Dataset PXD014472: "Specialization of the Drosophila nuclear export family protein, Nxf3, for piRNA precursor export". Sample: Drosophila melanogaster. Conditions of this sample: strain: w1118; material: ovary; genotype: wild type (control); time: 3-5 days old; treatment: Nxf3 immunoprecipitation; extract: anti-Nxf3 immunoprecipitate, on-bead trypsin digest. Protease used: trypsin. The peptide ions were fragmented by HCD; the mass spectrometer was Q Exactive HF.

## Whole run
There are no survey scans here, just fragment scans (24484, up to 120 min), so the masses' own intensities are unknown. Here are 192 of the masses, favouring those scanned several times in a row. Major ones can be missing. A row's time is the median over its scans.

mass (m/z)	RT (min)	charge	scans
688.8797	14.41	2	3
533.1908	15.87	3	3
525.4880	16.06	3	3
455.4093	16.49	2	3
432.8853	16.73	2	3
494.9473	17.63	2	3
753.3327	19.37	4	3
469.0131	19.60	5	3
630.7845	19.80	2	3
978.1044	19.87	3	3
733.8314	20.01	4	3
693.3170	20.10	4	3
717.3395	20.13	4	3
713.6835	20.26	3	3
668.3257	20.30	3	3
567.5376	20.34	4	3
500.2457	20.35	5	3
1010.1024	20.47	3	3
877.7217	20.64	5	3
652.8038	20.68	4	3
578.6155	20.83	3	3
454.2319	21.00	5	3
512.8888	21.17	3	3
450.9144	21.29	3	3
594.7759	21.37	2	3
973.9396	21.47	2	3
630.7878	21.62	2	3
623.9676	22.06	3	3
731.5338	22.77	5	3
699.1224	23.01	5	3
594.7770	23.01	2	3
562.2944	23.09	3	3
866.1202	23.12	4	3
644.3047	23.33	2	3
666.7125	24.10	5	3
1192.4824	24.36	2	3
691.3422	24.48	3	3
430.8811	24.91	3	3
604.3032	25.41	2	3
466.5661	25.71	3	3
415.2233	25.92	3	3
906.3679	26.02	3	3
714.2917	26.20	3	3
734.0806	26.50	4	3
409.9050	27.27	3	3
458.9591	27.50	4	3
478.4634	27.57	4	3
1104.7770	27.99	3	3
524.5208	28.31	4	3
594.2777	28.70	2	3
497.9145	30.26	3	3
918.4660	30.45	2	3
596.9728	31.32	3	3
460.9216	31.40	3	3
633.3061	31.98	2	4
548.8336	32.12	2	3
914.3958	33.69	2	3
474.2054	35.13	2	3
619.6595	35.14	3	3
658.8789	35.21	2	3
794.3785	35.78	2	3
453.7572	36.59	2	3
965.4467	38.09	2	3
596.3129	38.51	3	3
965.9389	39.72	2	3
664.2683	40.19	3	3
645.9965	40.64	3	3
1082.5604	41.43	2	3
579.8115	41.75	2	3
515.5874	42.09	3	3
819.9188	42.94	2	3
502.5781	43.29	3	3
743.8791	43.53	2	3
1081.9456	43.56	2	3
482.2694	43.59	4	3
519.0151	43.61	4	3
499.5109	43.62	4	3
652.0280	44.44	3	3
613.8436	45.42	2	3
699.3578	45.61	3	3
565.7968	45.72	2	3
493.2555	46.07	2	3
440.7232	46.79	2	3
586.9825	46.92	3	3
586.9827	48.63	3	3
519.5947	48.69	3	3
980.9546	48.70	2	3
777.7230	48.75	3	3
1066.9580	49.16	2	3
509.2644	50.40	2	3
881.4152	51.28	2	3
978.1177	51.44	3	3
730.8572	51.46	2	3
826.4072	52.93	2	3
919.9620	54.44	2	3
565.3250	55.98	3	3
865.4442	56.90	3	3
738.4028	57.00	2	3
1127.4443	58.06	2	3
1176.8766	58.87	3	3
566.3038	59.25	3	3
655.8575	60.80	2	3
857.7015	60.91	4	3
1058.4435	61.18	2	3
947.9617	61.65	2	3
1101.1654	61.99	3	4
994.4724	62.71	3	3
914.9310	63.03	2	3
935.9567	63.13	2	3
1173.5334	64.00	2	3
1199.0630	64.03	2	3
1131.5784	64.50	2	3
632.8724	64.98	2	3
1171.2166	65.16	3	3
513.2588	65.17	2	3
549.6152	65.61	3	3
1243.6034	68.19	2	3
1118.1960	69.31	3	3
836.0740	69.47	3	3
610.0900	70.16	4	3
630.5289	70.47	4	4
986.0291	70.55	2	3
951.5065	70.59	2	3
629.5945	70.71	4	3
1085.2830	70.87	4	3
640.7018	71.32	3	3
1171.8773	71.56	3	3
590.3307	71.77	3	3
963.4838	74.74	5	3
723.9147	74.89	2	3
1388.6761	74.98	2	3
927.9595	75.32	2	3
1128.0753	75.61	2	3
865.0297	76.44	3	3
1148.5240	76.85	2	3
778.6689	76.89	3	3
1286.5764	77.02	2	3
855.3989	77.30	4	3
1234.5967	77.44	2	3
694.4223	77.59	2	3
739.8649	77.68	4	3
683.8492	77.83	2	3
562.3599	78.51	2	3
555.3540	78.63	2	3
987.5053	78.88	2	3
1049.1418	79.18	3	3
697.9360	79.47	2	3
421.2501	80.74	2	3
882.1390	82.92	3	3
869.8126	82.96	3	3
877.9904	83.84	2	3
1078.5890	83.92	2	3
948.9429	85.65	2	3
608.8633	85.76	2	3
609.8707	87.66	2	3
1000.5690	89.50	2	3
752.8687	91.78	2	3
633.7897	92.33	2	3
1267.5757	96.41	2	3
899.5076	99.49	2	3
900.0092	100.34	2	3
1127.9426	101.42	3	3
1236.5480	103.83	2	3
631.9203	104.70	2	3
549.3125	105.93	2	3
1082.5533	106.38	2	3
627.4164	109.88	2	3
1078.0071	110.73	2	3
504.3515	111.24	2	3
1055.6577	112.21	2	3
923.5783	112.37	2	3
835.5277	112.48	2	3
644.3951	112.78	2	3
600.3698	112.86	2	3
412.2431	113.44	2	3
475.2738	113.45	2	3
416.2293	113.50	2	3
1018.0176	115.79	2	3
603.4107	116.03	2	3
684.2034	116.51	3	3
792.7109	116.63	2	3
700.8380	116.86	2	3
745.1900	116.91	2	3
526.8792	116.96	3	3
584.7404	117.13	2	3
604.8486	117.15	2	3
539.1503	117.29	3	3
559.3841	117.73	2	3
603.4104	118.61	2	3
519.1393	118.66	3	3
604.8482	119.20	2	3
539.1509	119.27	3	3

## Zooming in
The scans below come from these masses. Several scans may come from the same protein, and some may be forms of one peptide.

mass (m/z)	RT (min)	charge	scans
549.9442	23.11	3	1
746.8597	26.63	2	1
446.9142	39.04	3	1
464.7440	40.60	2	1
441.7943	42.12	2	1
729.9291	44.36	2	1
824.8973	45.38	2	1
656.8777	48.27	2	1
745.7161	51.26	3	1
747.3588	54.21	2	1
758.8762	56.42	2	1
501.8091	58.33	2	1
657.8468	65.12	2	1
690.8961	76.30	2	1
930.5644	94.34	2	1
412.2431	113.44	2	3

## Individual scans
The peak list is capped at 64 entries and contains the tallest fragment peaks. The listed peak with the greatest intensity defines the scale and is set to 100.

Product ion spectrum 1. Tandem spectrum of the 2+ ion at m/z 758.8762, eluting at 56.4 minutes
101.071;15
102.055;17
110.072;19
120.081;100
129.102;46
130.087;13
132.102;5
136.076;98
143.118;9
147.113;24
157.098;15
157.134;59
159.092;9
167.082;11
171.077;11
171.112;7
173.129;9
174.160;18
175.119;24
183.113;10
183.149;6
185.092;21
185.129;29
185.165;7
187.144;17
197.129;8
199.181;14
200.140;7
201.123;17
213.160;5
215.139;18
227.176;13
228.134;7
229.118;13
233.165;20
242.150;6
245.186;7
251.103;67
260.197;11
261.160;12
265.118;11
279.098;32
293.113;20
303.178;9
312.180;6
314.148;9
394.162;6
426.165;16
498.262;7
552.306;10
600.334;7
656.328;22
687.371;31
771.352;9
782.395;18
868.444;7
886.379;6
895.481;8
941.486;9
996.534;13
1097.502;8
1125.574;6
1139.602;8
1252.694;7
Proposed peptides:
1) LDYETITEYELK | high, 99%
From: DE-cadherin (shg, Q24298)
Assignments: 136.076 (immonium Y), 129.102 (y1-H2O), 147.113 (y1), 782.395 (y6), 201.123 (a2), 102.055 (immonium E), 229.118 (b2), 996.534 (y8), 130.087 (y1-NH3), 260.197 (y2), 552.306 (y4), 895.481 (y7), 394.162 (internal-YET), 1125.574 (y9)

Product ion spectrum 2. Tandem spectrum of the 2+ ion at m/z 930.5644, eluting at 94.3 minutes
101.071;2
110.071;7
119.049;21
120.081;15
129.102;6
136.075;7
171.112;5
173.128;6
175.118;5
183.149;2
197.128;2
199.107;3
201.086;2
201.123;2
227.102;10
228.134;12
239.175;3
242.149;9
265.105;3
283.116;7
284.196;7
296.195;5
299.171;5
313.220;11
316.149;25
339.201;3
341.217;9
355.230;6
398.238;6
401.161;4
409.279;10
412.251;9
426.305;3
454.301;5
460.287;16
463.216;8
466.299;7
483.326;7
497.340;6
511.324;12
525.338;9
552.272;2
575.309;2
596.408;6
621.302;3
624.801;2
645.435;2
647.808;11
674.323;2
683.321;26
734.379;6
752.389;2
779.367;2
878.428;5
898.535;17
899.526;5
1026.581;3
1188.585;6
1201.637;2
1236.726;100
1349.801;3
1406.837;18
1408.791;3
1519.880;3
Proposed peptides:
1) VAGLLGLPIQPLIDALTR | fairly high, 90%
From: Myosin-VIIa (ck, Q9V3Z6)
Assignments: 1236.726 (y11), 1406.837 (y13), 898.535 (y8), 460.287 (y4), 511.324 (b6), 228.134 (b3), 313.220 (a4), 242.149 (internal-AGL), 341.217 (b4), 483.326 (a6), 284.196 (internal-GLL), 355.230 (internal-AGLL), 454.301 (b5), 175.118 (y1), 171.112 (b2), 1349.801 (y12), 1026.581 (y9), 426.305 (a5), 339.201 (internal-PIQ), 101.071 (immonium Q), 575.309 (y5)

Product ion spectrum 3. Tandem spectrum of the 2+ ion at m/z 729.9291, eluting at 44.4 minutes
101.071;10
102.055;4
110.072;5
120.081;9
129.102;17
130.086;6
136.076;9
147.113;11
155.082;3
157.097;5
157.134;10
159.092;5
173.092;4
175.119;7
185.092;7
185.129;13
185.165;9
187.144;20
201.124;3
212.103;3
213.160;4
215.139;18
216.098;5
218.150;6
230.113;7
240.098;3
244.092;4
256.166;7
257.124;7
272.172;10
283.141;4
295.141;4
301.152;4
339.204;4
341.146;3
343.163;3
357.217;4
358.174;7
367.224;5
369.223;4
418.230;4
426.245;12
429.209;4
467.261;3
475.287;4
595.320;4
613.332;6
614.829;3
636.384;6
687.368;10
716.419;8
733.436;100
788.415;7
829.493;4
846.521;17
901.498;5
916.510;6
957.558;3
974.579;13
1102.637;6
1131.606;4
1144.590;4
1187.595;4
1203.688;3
Proposed peptides:
1) ALATQQIPPIGPPR | high, 99%
From: Protein roadkill (rdx, Q9VFP2)
Assignments: 733.436 (y7), 846.521 (y8), 185.129 (b2), 974.579 (y9), 426.245 (y4), 272.172 (y2), 101.071 (immonium Q), 157.134 (a2), 358.174 (internal-TQQ), 257.124 (internal-QQ), 230.113 (internal-TQ), 175.119 (y1), 256.166 (b3), 1102.637 (y10), 613.332 (b6), 636.384 (y6), 367.224 (y7^2+), 369.223 (y3), 429.209 (internal-ATQQ), 357.217 (b4), 829.493 (y8-NH3), 283.141 (internal-ATQ-H2O), 173.092 (internal-AT), 595.320 (b6-H2O), 339.204 (b4-H2O), 301.152 (internal-ATQ), 212.103 (internal-TQ-H2O), 1203.688 (y11), 957.558 (y9-NH3), 155.082 (internal-GP), 467.261 (b5-H2O)

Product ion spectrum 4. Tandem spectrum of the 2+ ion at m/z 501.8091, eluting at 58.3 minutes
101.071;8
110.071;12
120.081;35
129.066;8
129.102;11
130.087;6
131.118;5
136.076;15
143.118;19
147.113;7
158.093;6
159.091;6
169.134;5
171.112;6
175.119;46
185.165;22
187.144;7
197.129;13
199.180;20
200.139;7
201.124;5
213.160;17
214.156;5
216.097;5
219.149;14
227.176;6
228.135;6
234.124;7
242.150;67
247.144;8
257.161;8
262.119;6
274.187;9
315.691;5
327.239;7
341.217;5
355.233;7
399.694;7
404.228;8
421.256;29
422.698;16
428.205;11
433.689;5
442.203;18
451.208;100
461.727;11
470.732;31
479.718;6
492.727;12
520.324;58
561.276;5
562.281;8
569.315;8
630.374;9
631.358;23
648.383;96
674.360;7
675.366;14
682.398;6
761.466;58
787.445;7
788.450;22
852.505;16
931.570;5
Proposed peptides:
1) AGLLQVFVR | high, 99%
From: Ribosomal RNA small subunit methyltransferase NEP1 (CG3527, Q9W4J5)
Assignments: 648.383 (y5), 242.150 (b3), 761.466 (y6), 520.324 (y4), 175.119 (y1), 120.081 (immonium F), 421.256 (y3), 631.358 (y5-NH3), 199.180 (internal-LL-CO), 143.118 (internal-GL-CO), 219.149 (internal-VF-CO), 274.187 (y2), 247.144 (internal-VF), 257.161 (y2-NH3), 404.228 (y3-NH3), 129.066 (b2), 101.071 (a2), 355.233 (b4), 327.239 (a4), 200.139 (internal-QV-CO), 227.176 (internal-LL), 158.093 (y1-NH3), 171.112 (internal-GL), 228.135 (internal-QV), 214.156 (a3), 341.217 (internal-LQV), 931.570 (y8)

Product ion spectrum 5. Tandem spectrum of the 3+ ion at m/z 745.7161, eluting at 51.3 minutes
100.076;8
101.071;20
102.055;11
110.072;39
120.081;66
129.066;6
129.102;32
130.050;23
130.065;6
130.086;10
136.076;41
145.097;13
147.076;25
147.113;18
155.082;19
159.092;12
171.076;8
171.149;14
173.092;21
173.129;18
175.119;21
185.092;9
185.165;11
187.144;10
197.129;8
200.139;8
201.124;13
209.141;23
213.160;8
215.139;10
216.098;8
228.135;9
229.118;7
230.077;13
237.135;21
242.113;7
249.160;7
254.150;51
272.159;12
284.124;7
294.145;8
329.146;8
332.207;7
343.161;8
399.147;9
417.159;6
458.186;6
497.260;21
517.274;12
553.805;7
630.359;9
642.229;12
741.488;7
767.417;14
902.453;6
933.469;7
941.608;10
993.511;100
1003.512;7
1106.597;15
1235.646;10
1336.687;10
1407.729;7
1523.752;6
Proposed peptides:
1) ATVVDNLDATEIPEHINVER | high, 99%
From: Myosin-VIIa (ck, Q9V3Z6)
Assignments: 993.511 (y8), 254.150 (b3-H2O), 110.072 (immonium H), 173.092 (b2), 175.119 (y1), 497.260 (y8^2+), 155.082 (b2-H2O), 1106.597 (y9), 767.417 (y6), 145.097 (a2), 272.159 (b3), 517.274 (y4), 102.055 (immonium E), 1235.646 (y10), 1336.687 (y11), 630.359 (y5), 329.146 (internal-VDN), 343.161 (internal-DNL), 553.805 (y9^2+), 1407.729 (y12), 417.159 (internal-DATE), 458.186 (internal-DNLD)

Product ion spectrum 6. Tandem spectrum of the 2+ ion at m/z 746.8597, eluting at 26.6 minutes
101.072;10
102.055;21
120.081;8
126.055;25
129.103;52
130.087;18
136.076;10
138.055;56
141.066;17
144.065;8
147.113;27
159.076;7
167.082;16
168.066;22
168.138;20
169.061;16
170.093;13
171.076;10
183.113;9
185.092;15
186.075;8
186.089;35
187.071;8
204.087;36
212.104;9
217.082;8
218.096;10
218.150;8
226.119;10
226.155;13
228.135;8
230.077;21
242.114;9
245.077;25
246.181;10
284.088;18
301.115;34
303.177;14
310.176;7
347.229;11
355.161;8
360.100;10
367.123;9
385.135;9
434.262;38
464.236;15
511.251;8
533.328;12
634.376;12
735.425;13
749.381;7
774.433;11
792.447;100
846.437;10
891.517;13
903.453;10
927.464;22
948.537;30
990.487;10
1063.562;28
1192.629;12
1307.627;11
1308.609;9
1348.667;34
Proposed peptides:
1) ANDEDGVGTTVSTVK | high, 99%
From: DE-cadherin (shg, Q24298)
Assignments: 792.447 (y8), 129.103 (y1-H2O), 434.262 (y4), 186.089 (b2), 301.115 (b3), 948.537 (y10), 1063.562 (y11), 147.113 (y1), 102.055 (immonium E), 130.087 (y1-NH3), 284.088 (b3-NH3), 169.061 (b2-NH3), 735.425 (y7), 891.517 (y9), 634.376 (y6), 533.328 (y5), 774.433 (y8-H2O), 347.229 (y3), 1307.627 (y13), 246.181 (y2)

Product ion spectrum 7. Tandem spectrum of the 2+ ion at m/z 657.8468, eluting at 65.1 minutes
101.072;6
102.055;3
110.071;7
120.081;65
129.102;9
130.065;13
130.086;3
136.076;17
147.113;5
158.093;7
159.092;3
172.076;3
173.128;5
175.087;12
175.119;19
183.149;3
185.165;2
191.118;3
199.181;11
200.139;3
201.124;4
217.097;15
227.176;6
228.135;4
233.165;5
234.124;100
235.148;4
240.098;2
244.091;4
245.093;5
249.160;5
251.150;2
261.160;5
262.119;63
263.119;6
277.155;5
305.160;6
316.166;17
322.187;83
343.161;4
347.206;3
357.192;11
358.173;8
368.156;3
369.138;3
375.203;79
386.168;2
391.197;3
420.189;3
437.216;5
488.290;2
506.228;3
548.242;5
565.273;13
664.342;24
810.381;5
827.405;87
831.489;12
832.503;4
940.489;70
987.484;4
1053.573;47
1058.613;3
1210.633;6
Proposed peptides:
1) NFLIYVQDFR | high, 99%
From: Rab GDP dissociation inhibitor (Gdi, Q9VLB7)
Assignments: 234.124 (a2), 827.405 (y6), 322.187 (y2), 375.203 (b3), 940.489 (y7), 120.081 (immonium F), 262.119 (b2), 1053.573 (y8), 664.342 (y5), 175.119 (y1), 136.076 (immonium Y), 565.273 (y4), 357.192 (b3-H2O), 199.181 (internal-LI-CO), 358.173 (b3-NH3), 158.093 (y1-NH3), 305.160 (y2-NH3), 227.176 (internal-LI), 101.072 (immonium Q), 233.165 (internal-FL-CO), 245.093 (b2-NH3), 249.160 (internal-IY-CO), 277.155 (internal-IY), 261.160 (internal-FL), 437.216 (y3), 548.242 (y4-NH3), 810.381 (y6-NH3), 244.091 (internal-QD), 343.161 (internal-VQD), 228.135 (internal-VQ), 347.206 (a3), 420.189 (y3-NH3), 200.139 (internal-VQ-CO), 391.197 (internal-YVQ), 506.228 (internal-YVQD), 488.290 (b4)

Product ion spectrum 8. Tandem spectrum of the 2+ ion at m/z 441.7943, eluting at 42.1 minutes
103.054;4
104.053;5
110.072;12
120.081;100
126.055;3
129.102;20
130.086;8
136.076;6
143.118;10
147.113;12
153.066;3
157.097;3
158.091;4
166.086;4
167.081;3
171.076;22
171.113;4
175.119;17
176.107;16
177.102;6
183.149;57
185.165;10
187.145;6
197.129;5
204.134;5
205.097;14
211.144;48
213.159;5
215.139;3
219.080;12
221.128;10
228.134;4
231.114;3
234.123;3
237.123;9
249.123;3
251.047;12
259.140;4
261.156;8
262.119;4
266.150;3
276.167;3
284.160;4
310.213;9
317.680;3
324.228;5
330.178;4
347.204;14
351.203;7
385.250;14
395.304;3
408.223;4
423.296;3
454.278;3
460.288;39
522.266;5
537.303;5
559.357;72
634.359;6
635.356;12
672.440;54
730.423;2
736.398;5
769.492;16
Proposed peptides:
1) LPLVIATR | high, 99%
From: Troponin C-akin-1 protein (Tina-1, Q9W0Y1)
Assignments: 559.357 (y5), 183.149 (a2), 672.440 (y6), 211.144 (b2), 460.288 (y4), 175.119 (y1), 769.492 (y7), 347.204 (y3), 385.250 (y7^2+), 185.165 (internal-LV-CO), 310.213 (internal-PLV), 213.159 (internal-LV), 324.228 (b3), 330.178 (y3-NH3), 259.140 (y2-NH3), 158.091 (y1-NH3), 276.167 (y2), 395.304 (a4), 423.296 (b4)

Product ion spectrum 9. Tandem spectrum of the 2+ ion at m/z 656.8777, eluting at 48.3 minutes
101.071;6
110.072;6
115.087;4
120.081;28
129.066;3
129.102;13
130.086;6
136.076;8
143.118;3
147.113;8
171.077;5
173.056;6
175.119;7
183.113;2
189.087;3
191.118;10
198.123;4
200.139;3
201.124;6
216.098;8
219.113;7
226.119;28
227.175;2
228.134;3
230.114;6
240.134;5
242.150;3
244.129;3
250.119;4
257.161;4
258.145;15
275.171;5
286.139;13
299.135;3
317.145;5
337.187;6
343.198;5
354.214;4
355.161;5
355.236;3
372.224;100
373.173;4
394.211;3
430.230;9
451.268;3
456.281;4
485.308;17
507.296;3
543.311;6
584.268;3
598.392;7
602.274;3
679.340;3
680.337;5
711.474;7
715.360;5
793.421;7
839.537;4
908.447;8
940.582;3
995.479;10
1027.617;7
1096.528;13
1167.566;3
Proposed peptides:
1) DGLSTQIIIPQK | high, 99%
From: Rab GDP dissociation inhibitor (Gdi, Q9VLB7)
Assignments: 372.224 (y3), 226.119 (internal-PQ), 485.308 (y4), 258.145 (a3), 129.102 (y1-H2O), 286.139 (b3), 430.230 (internal-LSTQ), 147.113 (y1), 1027.617 (y9), 598.392 (y5), 711.474 (y6), 230.114 (internal-TQ), 101.071 (immonium Q), 173.056 (b2), 201.124 (internal-LS), 130.086 (y1-NH3), 317.145 (internal-STQ), 715.360 (b7), 355.161 (b4-H2O), 171.077 (internal-ST-H2O), 275.171 (y2), 343.198 (internal-TQI), 373.173 (b4), 354.214 (y3-H2O), 456.281 (internal-TQII), 257.161 (y2-H2O), 839.537 (y7), 198.123 (internal-PQ-CO), 299.135 (internal-STQ-H2O), 189.087 (internal-ST), 940.582 (y8), 242.150 (internal-QI), 355.236 (internal-QII), 584.268 (b6-H2O), 602.274 (b6), 227.175 (internal-II), 183.113 (internal-LS-H2O)

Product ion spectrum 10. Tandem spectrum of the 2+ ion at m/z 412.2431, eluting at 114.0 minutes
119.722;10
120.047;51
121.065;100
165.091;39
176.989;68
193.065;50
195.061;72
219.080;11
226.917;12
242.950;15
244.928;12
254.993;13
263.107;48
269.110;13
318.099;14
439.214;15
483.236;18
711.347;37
Proposed peptides: none found

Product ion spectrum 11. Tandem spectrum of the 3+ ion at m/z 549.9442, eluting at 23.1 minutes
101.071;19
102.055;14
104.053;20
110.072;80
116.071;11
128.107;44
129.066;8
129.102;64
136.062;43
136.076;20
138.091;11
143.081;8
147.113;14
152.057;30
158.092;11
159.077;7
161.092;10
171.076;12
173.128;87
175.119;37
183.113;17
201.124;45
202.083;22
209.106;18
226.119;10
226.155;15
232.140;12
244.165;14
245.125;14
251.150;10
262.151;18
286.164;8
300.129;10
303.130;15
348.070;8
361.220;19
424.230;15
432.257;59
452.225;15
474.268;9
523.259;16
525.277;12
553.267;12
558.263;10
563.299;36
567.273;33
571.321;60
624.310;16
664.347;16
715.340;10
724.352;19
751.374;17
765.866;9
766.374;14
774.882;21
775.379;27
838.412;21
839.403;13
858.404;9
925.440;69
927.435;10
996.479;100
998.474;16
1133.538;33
Proposed peptides:
1) VTSNLHASSSTMAVSR | high, 99%
From: Protein roadkill (rdx, Q9VFP2)
Assignments: 996.479 (y10), 173.128 (a2), 110.072 (immonium H), 925.440 (y9), 432.257 (y4), 201.124 (b2), 175.119 (y1), 563.299 (y5), 1133.538 (y11), 567.273 (y11^2+), 775.379 (y15^2+ M+1), 202.083 (internal-SN), 774.882 (y15^2+), 838.412 (y8), 104.053 (immonium M), 724.352 (y14^2+), 361.220 (y3), 262.151 (y2), 183.113 (b2-H2O), 751.374 (y7), 664.347 (y6), 303.130 (internal-TSN), 452.225 (internal-SNLH), 766.374 (y15-H2O^2+ M+1), 245.125 (y2-NH3), 158.092 (y1-NH3), 558.263 (y11-H2O^2+), 251.150 (internal-LH), 765.866 (y15-H2O^2+), 159.077 (internal-AS)

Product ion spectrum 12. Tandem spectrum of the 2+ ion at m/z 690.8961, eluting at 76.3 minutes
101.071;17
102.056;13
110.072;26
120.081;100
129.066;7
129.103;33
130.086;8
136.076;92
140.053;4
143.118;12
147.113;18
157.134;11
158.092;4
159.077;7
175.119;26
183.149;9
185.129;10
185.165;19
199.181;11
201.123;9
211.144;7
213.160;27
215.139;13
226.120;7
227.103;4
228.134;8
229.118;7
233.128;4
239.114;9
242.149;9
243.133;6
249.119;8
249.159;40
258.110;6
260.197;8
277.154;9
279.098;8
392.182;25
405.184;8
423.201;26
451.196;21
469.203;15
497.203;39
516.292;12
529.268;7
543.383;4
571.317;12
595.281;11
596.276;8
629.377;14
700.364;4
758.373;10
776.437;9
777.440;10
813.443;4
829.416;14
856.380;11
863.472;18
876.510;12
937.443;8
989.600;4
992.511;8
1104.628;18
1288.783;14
Proposed peptides:
1) LYDLVQEFLLK | high, 99%
From: IP12126p (CG16734-RA, C3KGQ3)
Assignments: 120.081 (immonium F), 136.076 (immonium Y), 249.159 (a2), 129.103 (y1-H2O), 392.182 (b3), 1104.628 (y9), 147.113 (y1), 101.071 (immonium Q), 102.056 (immonium E), 876.510 (y7), 777.440 (y6), 277.154 (b2), 130.086 (y1-NH3), 260.197 (y2), 989.600 (y8)

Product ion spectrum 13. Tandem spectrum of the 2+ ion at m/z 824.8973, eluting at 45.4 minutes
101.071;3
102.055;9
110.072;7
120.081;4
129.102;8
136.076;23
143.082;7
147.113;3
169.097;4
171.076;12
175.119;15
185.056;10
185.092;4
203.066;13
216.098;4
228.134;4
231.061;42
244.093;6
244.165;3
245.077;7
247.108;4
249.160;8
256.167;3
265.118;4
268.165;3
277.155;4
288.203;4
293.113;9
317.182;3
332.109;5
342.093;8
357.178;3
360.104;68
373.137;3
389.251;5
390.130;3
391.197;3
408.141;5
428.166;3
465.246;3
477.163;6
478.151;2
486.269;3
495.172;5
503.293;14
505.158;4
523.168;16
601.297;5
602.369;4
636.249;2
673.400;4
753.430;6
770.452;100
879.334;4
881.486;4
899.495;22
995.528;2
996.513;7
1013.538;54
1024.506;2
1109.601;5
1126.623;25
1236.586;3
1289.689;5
Proposed peptides:
1) DDEYLNEPAVNTIR | high, 99%
From: Rab GDP dissociation inhibitor (Gdi, Q9VLB7)
Assignments: 770.452 (y7), 360.104 (b3), 1013.538 (y9), 231.061 (b2), 1126.623 (y10), 136.076 (immonium Y), 899.495 (y8), 523.168 (b4), 175.119 (y1), 503.293 (y4), 203.066 (a2), 102.055 (immonium E), 293.113 (internal-EY), 342.093 (b3-H2O), 249.160 (internal-YL-CO), 996.513 (y9-NH3), 245.077 (internal-DE), 753.430 (y7-NH3), 244.093 (internal-NE), 332.109 (a3), 389.251 (y3), 1109.601 (y10-NH3), 1289.689 (y11), 495.172 (a4), 408.141 (internal-DEY), 265.118 (internal-EY-CO), 216.098 (internal-NT), 673.400 (y6), 288.203 (y2), 228.134 (internal-LN), 169.097 (internal-PA), 881.486 (y8-H2O), 505.158 (b4-H2O), 879.334 (b7), 277.155 (internal-YL), 357.178 (internal-LNE), 486.269 (y4-NH3), 390.130 (internal-DEY-H2O), 391.197 (internal-YLN), 268.165 (internal-PAV), 636.249 (b5), 995.528 (y9-H2O)

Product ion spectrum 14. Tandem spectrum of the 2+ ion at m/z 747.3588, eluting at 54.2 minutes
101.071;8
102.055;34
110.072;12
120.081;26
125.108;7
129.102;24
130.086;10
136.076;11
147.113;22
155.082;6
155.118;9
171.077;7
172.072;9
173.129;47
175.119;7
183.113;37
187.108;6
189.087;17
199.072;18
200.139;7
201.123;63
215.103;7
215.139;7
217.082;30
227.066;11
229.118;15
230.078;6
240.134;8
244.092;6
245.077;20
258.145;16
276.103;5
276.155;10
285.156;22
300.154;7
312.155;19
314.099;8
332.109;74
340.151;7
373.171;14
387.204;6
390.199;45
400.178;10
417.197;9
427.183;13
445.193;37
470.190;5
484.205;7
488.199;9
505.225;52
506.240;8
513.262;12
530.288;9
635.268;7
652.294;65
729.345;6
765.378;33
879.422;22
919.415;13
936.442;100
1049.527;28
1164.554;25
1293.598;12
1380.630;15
Proposed peptides:
1) LSEDLGNLFDNEK | high, 99%
From: Protein roadkill (rdx, Q9VFP2)
Assignments: 936.442 (y8), 332.109 (internal-SED), 652.294 (y5), 201.123 (b2), 505.225 (y4), 173.129 (a2), 390.199 (y3), 445.193 (b4), 183.113 (b2-H2O), 102.055 (immonium E), 765.378 (y6), 217.082 (internal-SE), 1049.527 (y9), 120.081 (immonium F), 1164.554 (y10), 129.102 (y1-H2O), 285.156 (internal-LGN), 147.113 (y1), 879.422 (y7), 245.077 (internal-ED), 312.155 (b3-H2O), 199.072 (internal-SE-H2O), 189.087 (internal-SE-CO), 258.145 (y2-H2O), 229.118 (internal-DL), 1380.630 (y12), 373.171 (y3-NH3), 919.415 (y8-NH3), 427.183 (b4-H2O), 1293.598 (y11), 227.066 (internal-ED-H2O), 130.086 (y1-NH3), 276.155 (y2), 488.199 (y4-NH3), 172.072 (internal-GN), 417.197 (a4), 314.099 (internal-SED-H2O), 635.268 (y5-NH3), 244.092 (internal-NE), 230.078 (internal-DN), 729.345 (b7)

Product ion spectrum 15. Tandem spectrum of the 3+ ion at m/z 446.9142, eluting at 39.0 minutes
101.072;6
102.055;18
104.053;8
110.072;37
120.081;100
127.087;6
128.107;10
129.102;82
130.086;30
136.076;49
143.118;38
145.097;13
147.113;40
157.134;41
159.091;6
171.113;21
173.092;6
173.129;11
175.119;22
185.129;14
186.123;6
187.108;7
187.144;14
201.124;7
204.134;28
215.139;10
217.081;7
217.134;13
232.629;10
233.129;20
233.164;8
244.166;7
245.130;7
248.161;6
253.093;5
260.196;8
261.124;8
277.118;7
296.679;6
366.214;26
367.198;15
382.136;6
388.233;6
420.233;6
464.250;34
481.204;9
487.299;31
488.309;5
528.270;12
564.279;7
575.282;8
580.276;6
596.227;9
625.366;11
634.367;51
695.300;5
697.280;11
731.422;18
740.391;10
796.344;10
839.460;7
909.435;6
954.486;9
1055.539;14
Proposed peptides:
1) VAITDVDHEVLK | high, 99%
From: Protein roadkill (rdx, Q9VFP2)
Assignments: 129.102 (y1-H2O), 147.113 (y1), 143.118 (a2), 110.072 (immonium H), 130.086 (y1-NH3), 171.113 (b2), 102.055 (immonium E), 1055.539 (y9), 528.270 (y9^2+), 625.366 (y5), 740.391 (y6), 954.486 (y8), 481.204 (internal-VDHE), 260.196 (y2), 839.460 (y7), 382.136 (internal-DHE), 420.233 (y7^2+), 488.309 (y4)

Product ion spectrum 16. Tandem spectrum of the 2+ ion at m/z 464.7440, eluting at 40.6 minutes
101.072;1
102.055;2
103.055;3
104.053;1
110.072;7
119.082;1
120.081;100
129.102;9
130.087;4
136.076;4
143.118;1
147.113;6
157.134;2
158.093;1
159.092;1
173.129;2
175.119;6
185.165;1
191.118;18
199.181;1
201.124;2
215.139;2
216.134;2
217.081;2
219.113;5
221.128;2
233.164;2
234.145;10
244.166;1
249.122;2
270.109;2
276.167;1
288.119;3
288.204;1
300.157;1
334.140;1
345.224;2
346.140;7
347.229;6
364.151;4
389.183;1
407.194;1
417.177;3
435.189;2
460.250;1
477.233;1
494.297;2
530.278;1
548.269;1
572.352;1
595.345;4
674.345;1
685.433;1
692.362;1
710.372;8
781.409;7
Proposed peptides:
1) FADTFLSK | high, 99%
Assignments: 120.081 (immonium F), 191.118 (a2), 234.145 (y2), 129.102 (y1-H2O), 710.372 (y6), 346.140 (internal-DTF-H2O), 781.409 (y7), 347.229 (y3), 147.113 (y1), 219.113 (b2), 595.345 (y5), 130.087 (y1-NH3), 364.151 (internal-DTF), 288.119 (internal-ADT), 417.177 (b4-H2O), 494.297 (y4), 221.128 (internal-TF-CO), 270.109 (internal-ADT-H2O), 201.124 (internal-LS), 173.129 (internal-LS-CO), 217.081 (internal-DT), 216.134 (y2-H2O), 249.122 (internal-TF), 435.189 (b4), 477.233 (internal-DTFL), 407.194 (a4), 692.362 (y6-H2O), 334.140 (b3)

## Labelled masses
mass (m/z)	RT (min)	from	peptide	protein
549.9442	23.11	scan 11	VTSNLHASSSTMAVSR	rdx
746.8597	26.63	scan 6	ANDEDGVGTTVSTVK	shg
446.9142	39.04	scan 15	VAITDVDHEVLK	rdx
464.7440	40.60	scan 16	FADTFLSK	-
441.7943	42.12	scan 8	LPLVIATR	Tina-1
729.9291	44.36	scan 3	ALATQQIPPIGPPR	rdx
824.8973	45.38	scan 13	DDEYLNEPAVNTIR	Gdi
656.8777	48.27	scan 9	DGLSTQIIIPQK	Gdi
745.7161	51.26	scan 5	ATVVDNLDATEIPEHINVER	ck
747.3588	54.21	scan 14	LSEDLGNLFDNEK	rdx
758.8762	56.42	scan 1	LDYETITEYELK	shg
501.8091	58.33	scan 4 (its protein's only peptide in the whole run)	AGLLQVFVR	CG3527 (rests on one peptide)
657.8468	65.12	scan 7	NFLIYVQDFR	Gdi
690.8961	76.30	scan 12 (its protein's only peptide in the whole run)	LYDLVQEFLLK	IP12126p (C3KGQ3) (rests on one peptide)
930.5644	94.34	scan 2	VAGLLGLPIQPLIDALTR	ck
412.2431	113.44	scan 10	not assigned	-

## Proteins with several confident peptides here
- Scans 1 and 6: 2 peptides of DE-cadherin (shg, Q24298). These scans cover residues 584-595 and 703-717 of its 1507 residues.
- Scans 2 and 5: 2 peptides of Myosin-VIIa (ck, Q9V3Z6). These scans cover residues 333-370 of its 2167 residues.
- Scans 3, 11, 14 and 15: 4 peptides of Protein roadkill (rdx, Q9VFP2). These scans cover residues 445-460, 641-653, 696-707 and 810-823 of its 829 residues.
- Scans 7, 9 and 13: 3 peptides of Rab GDP dissociation inhibitor (Gdi, Q9VLB7). These scans cover residues 141-150, 193-206 and 313-324 of its 443 residues.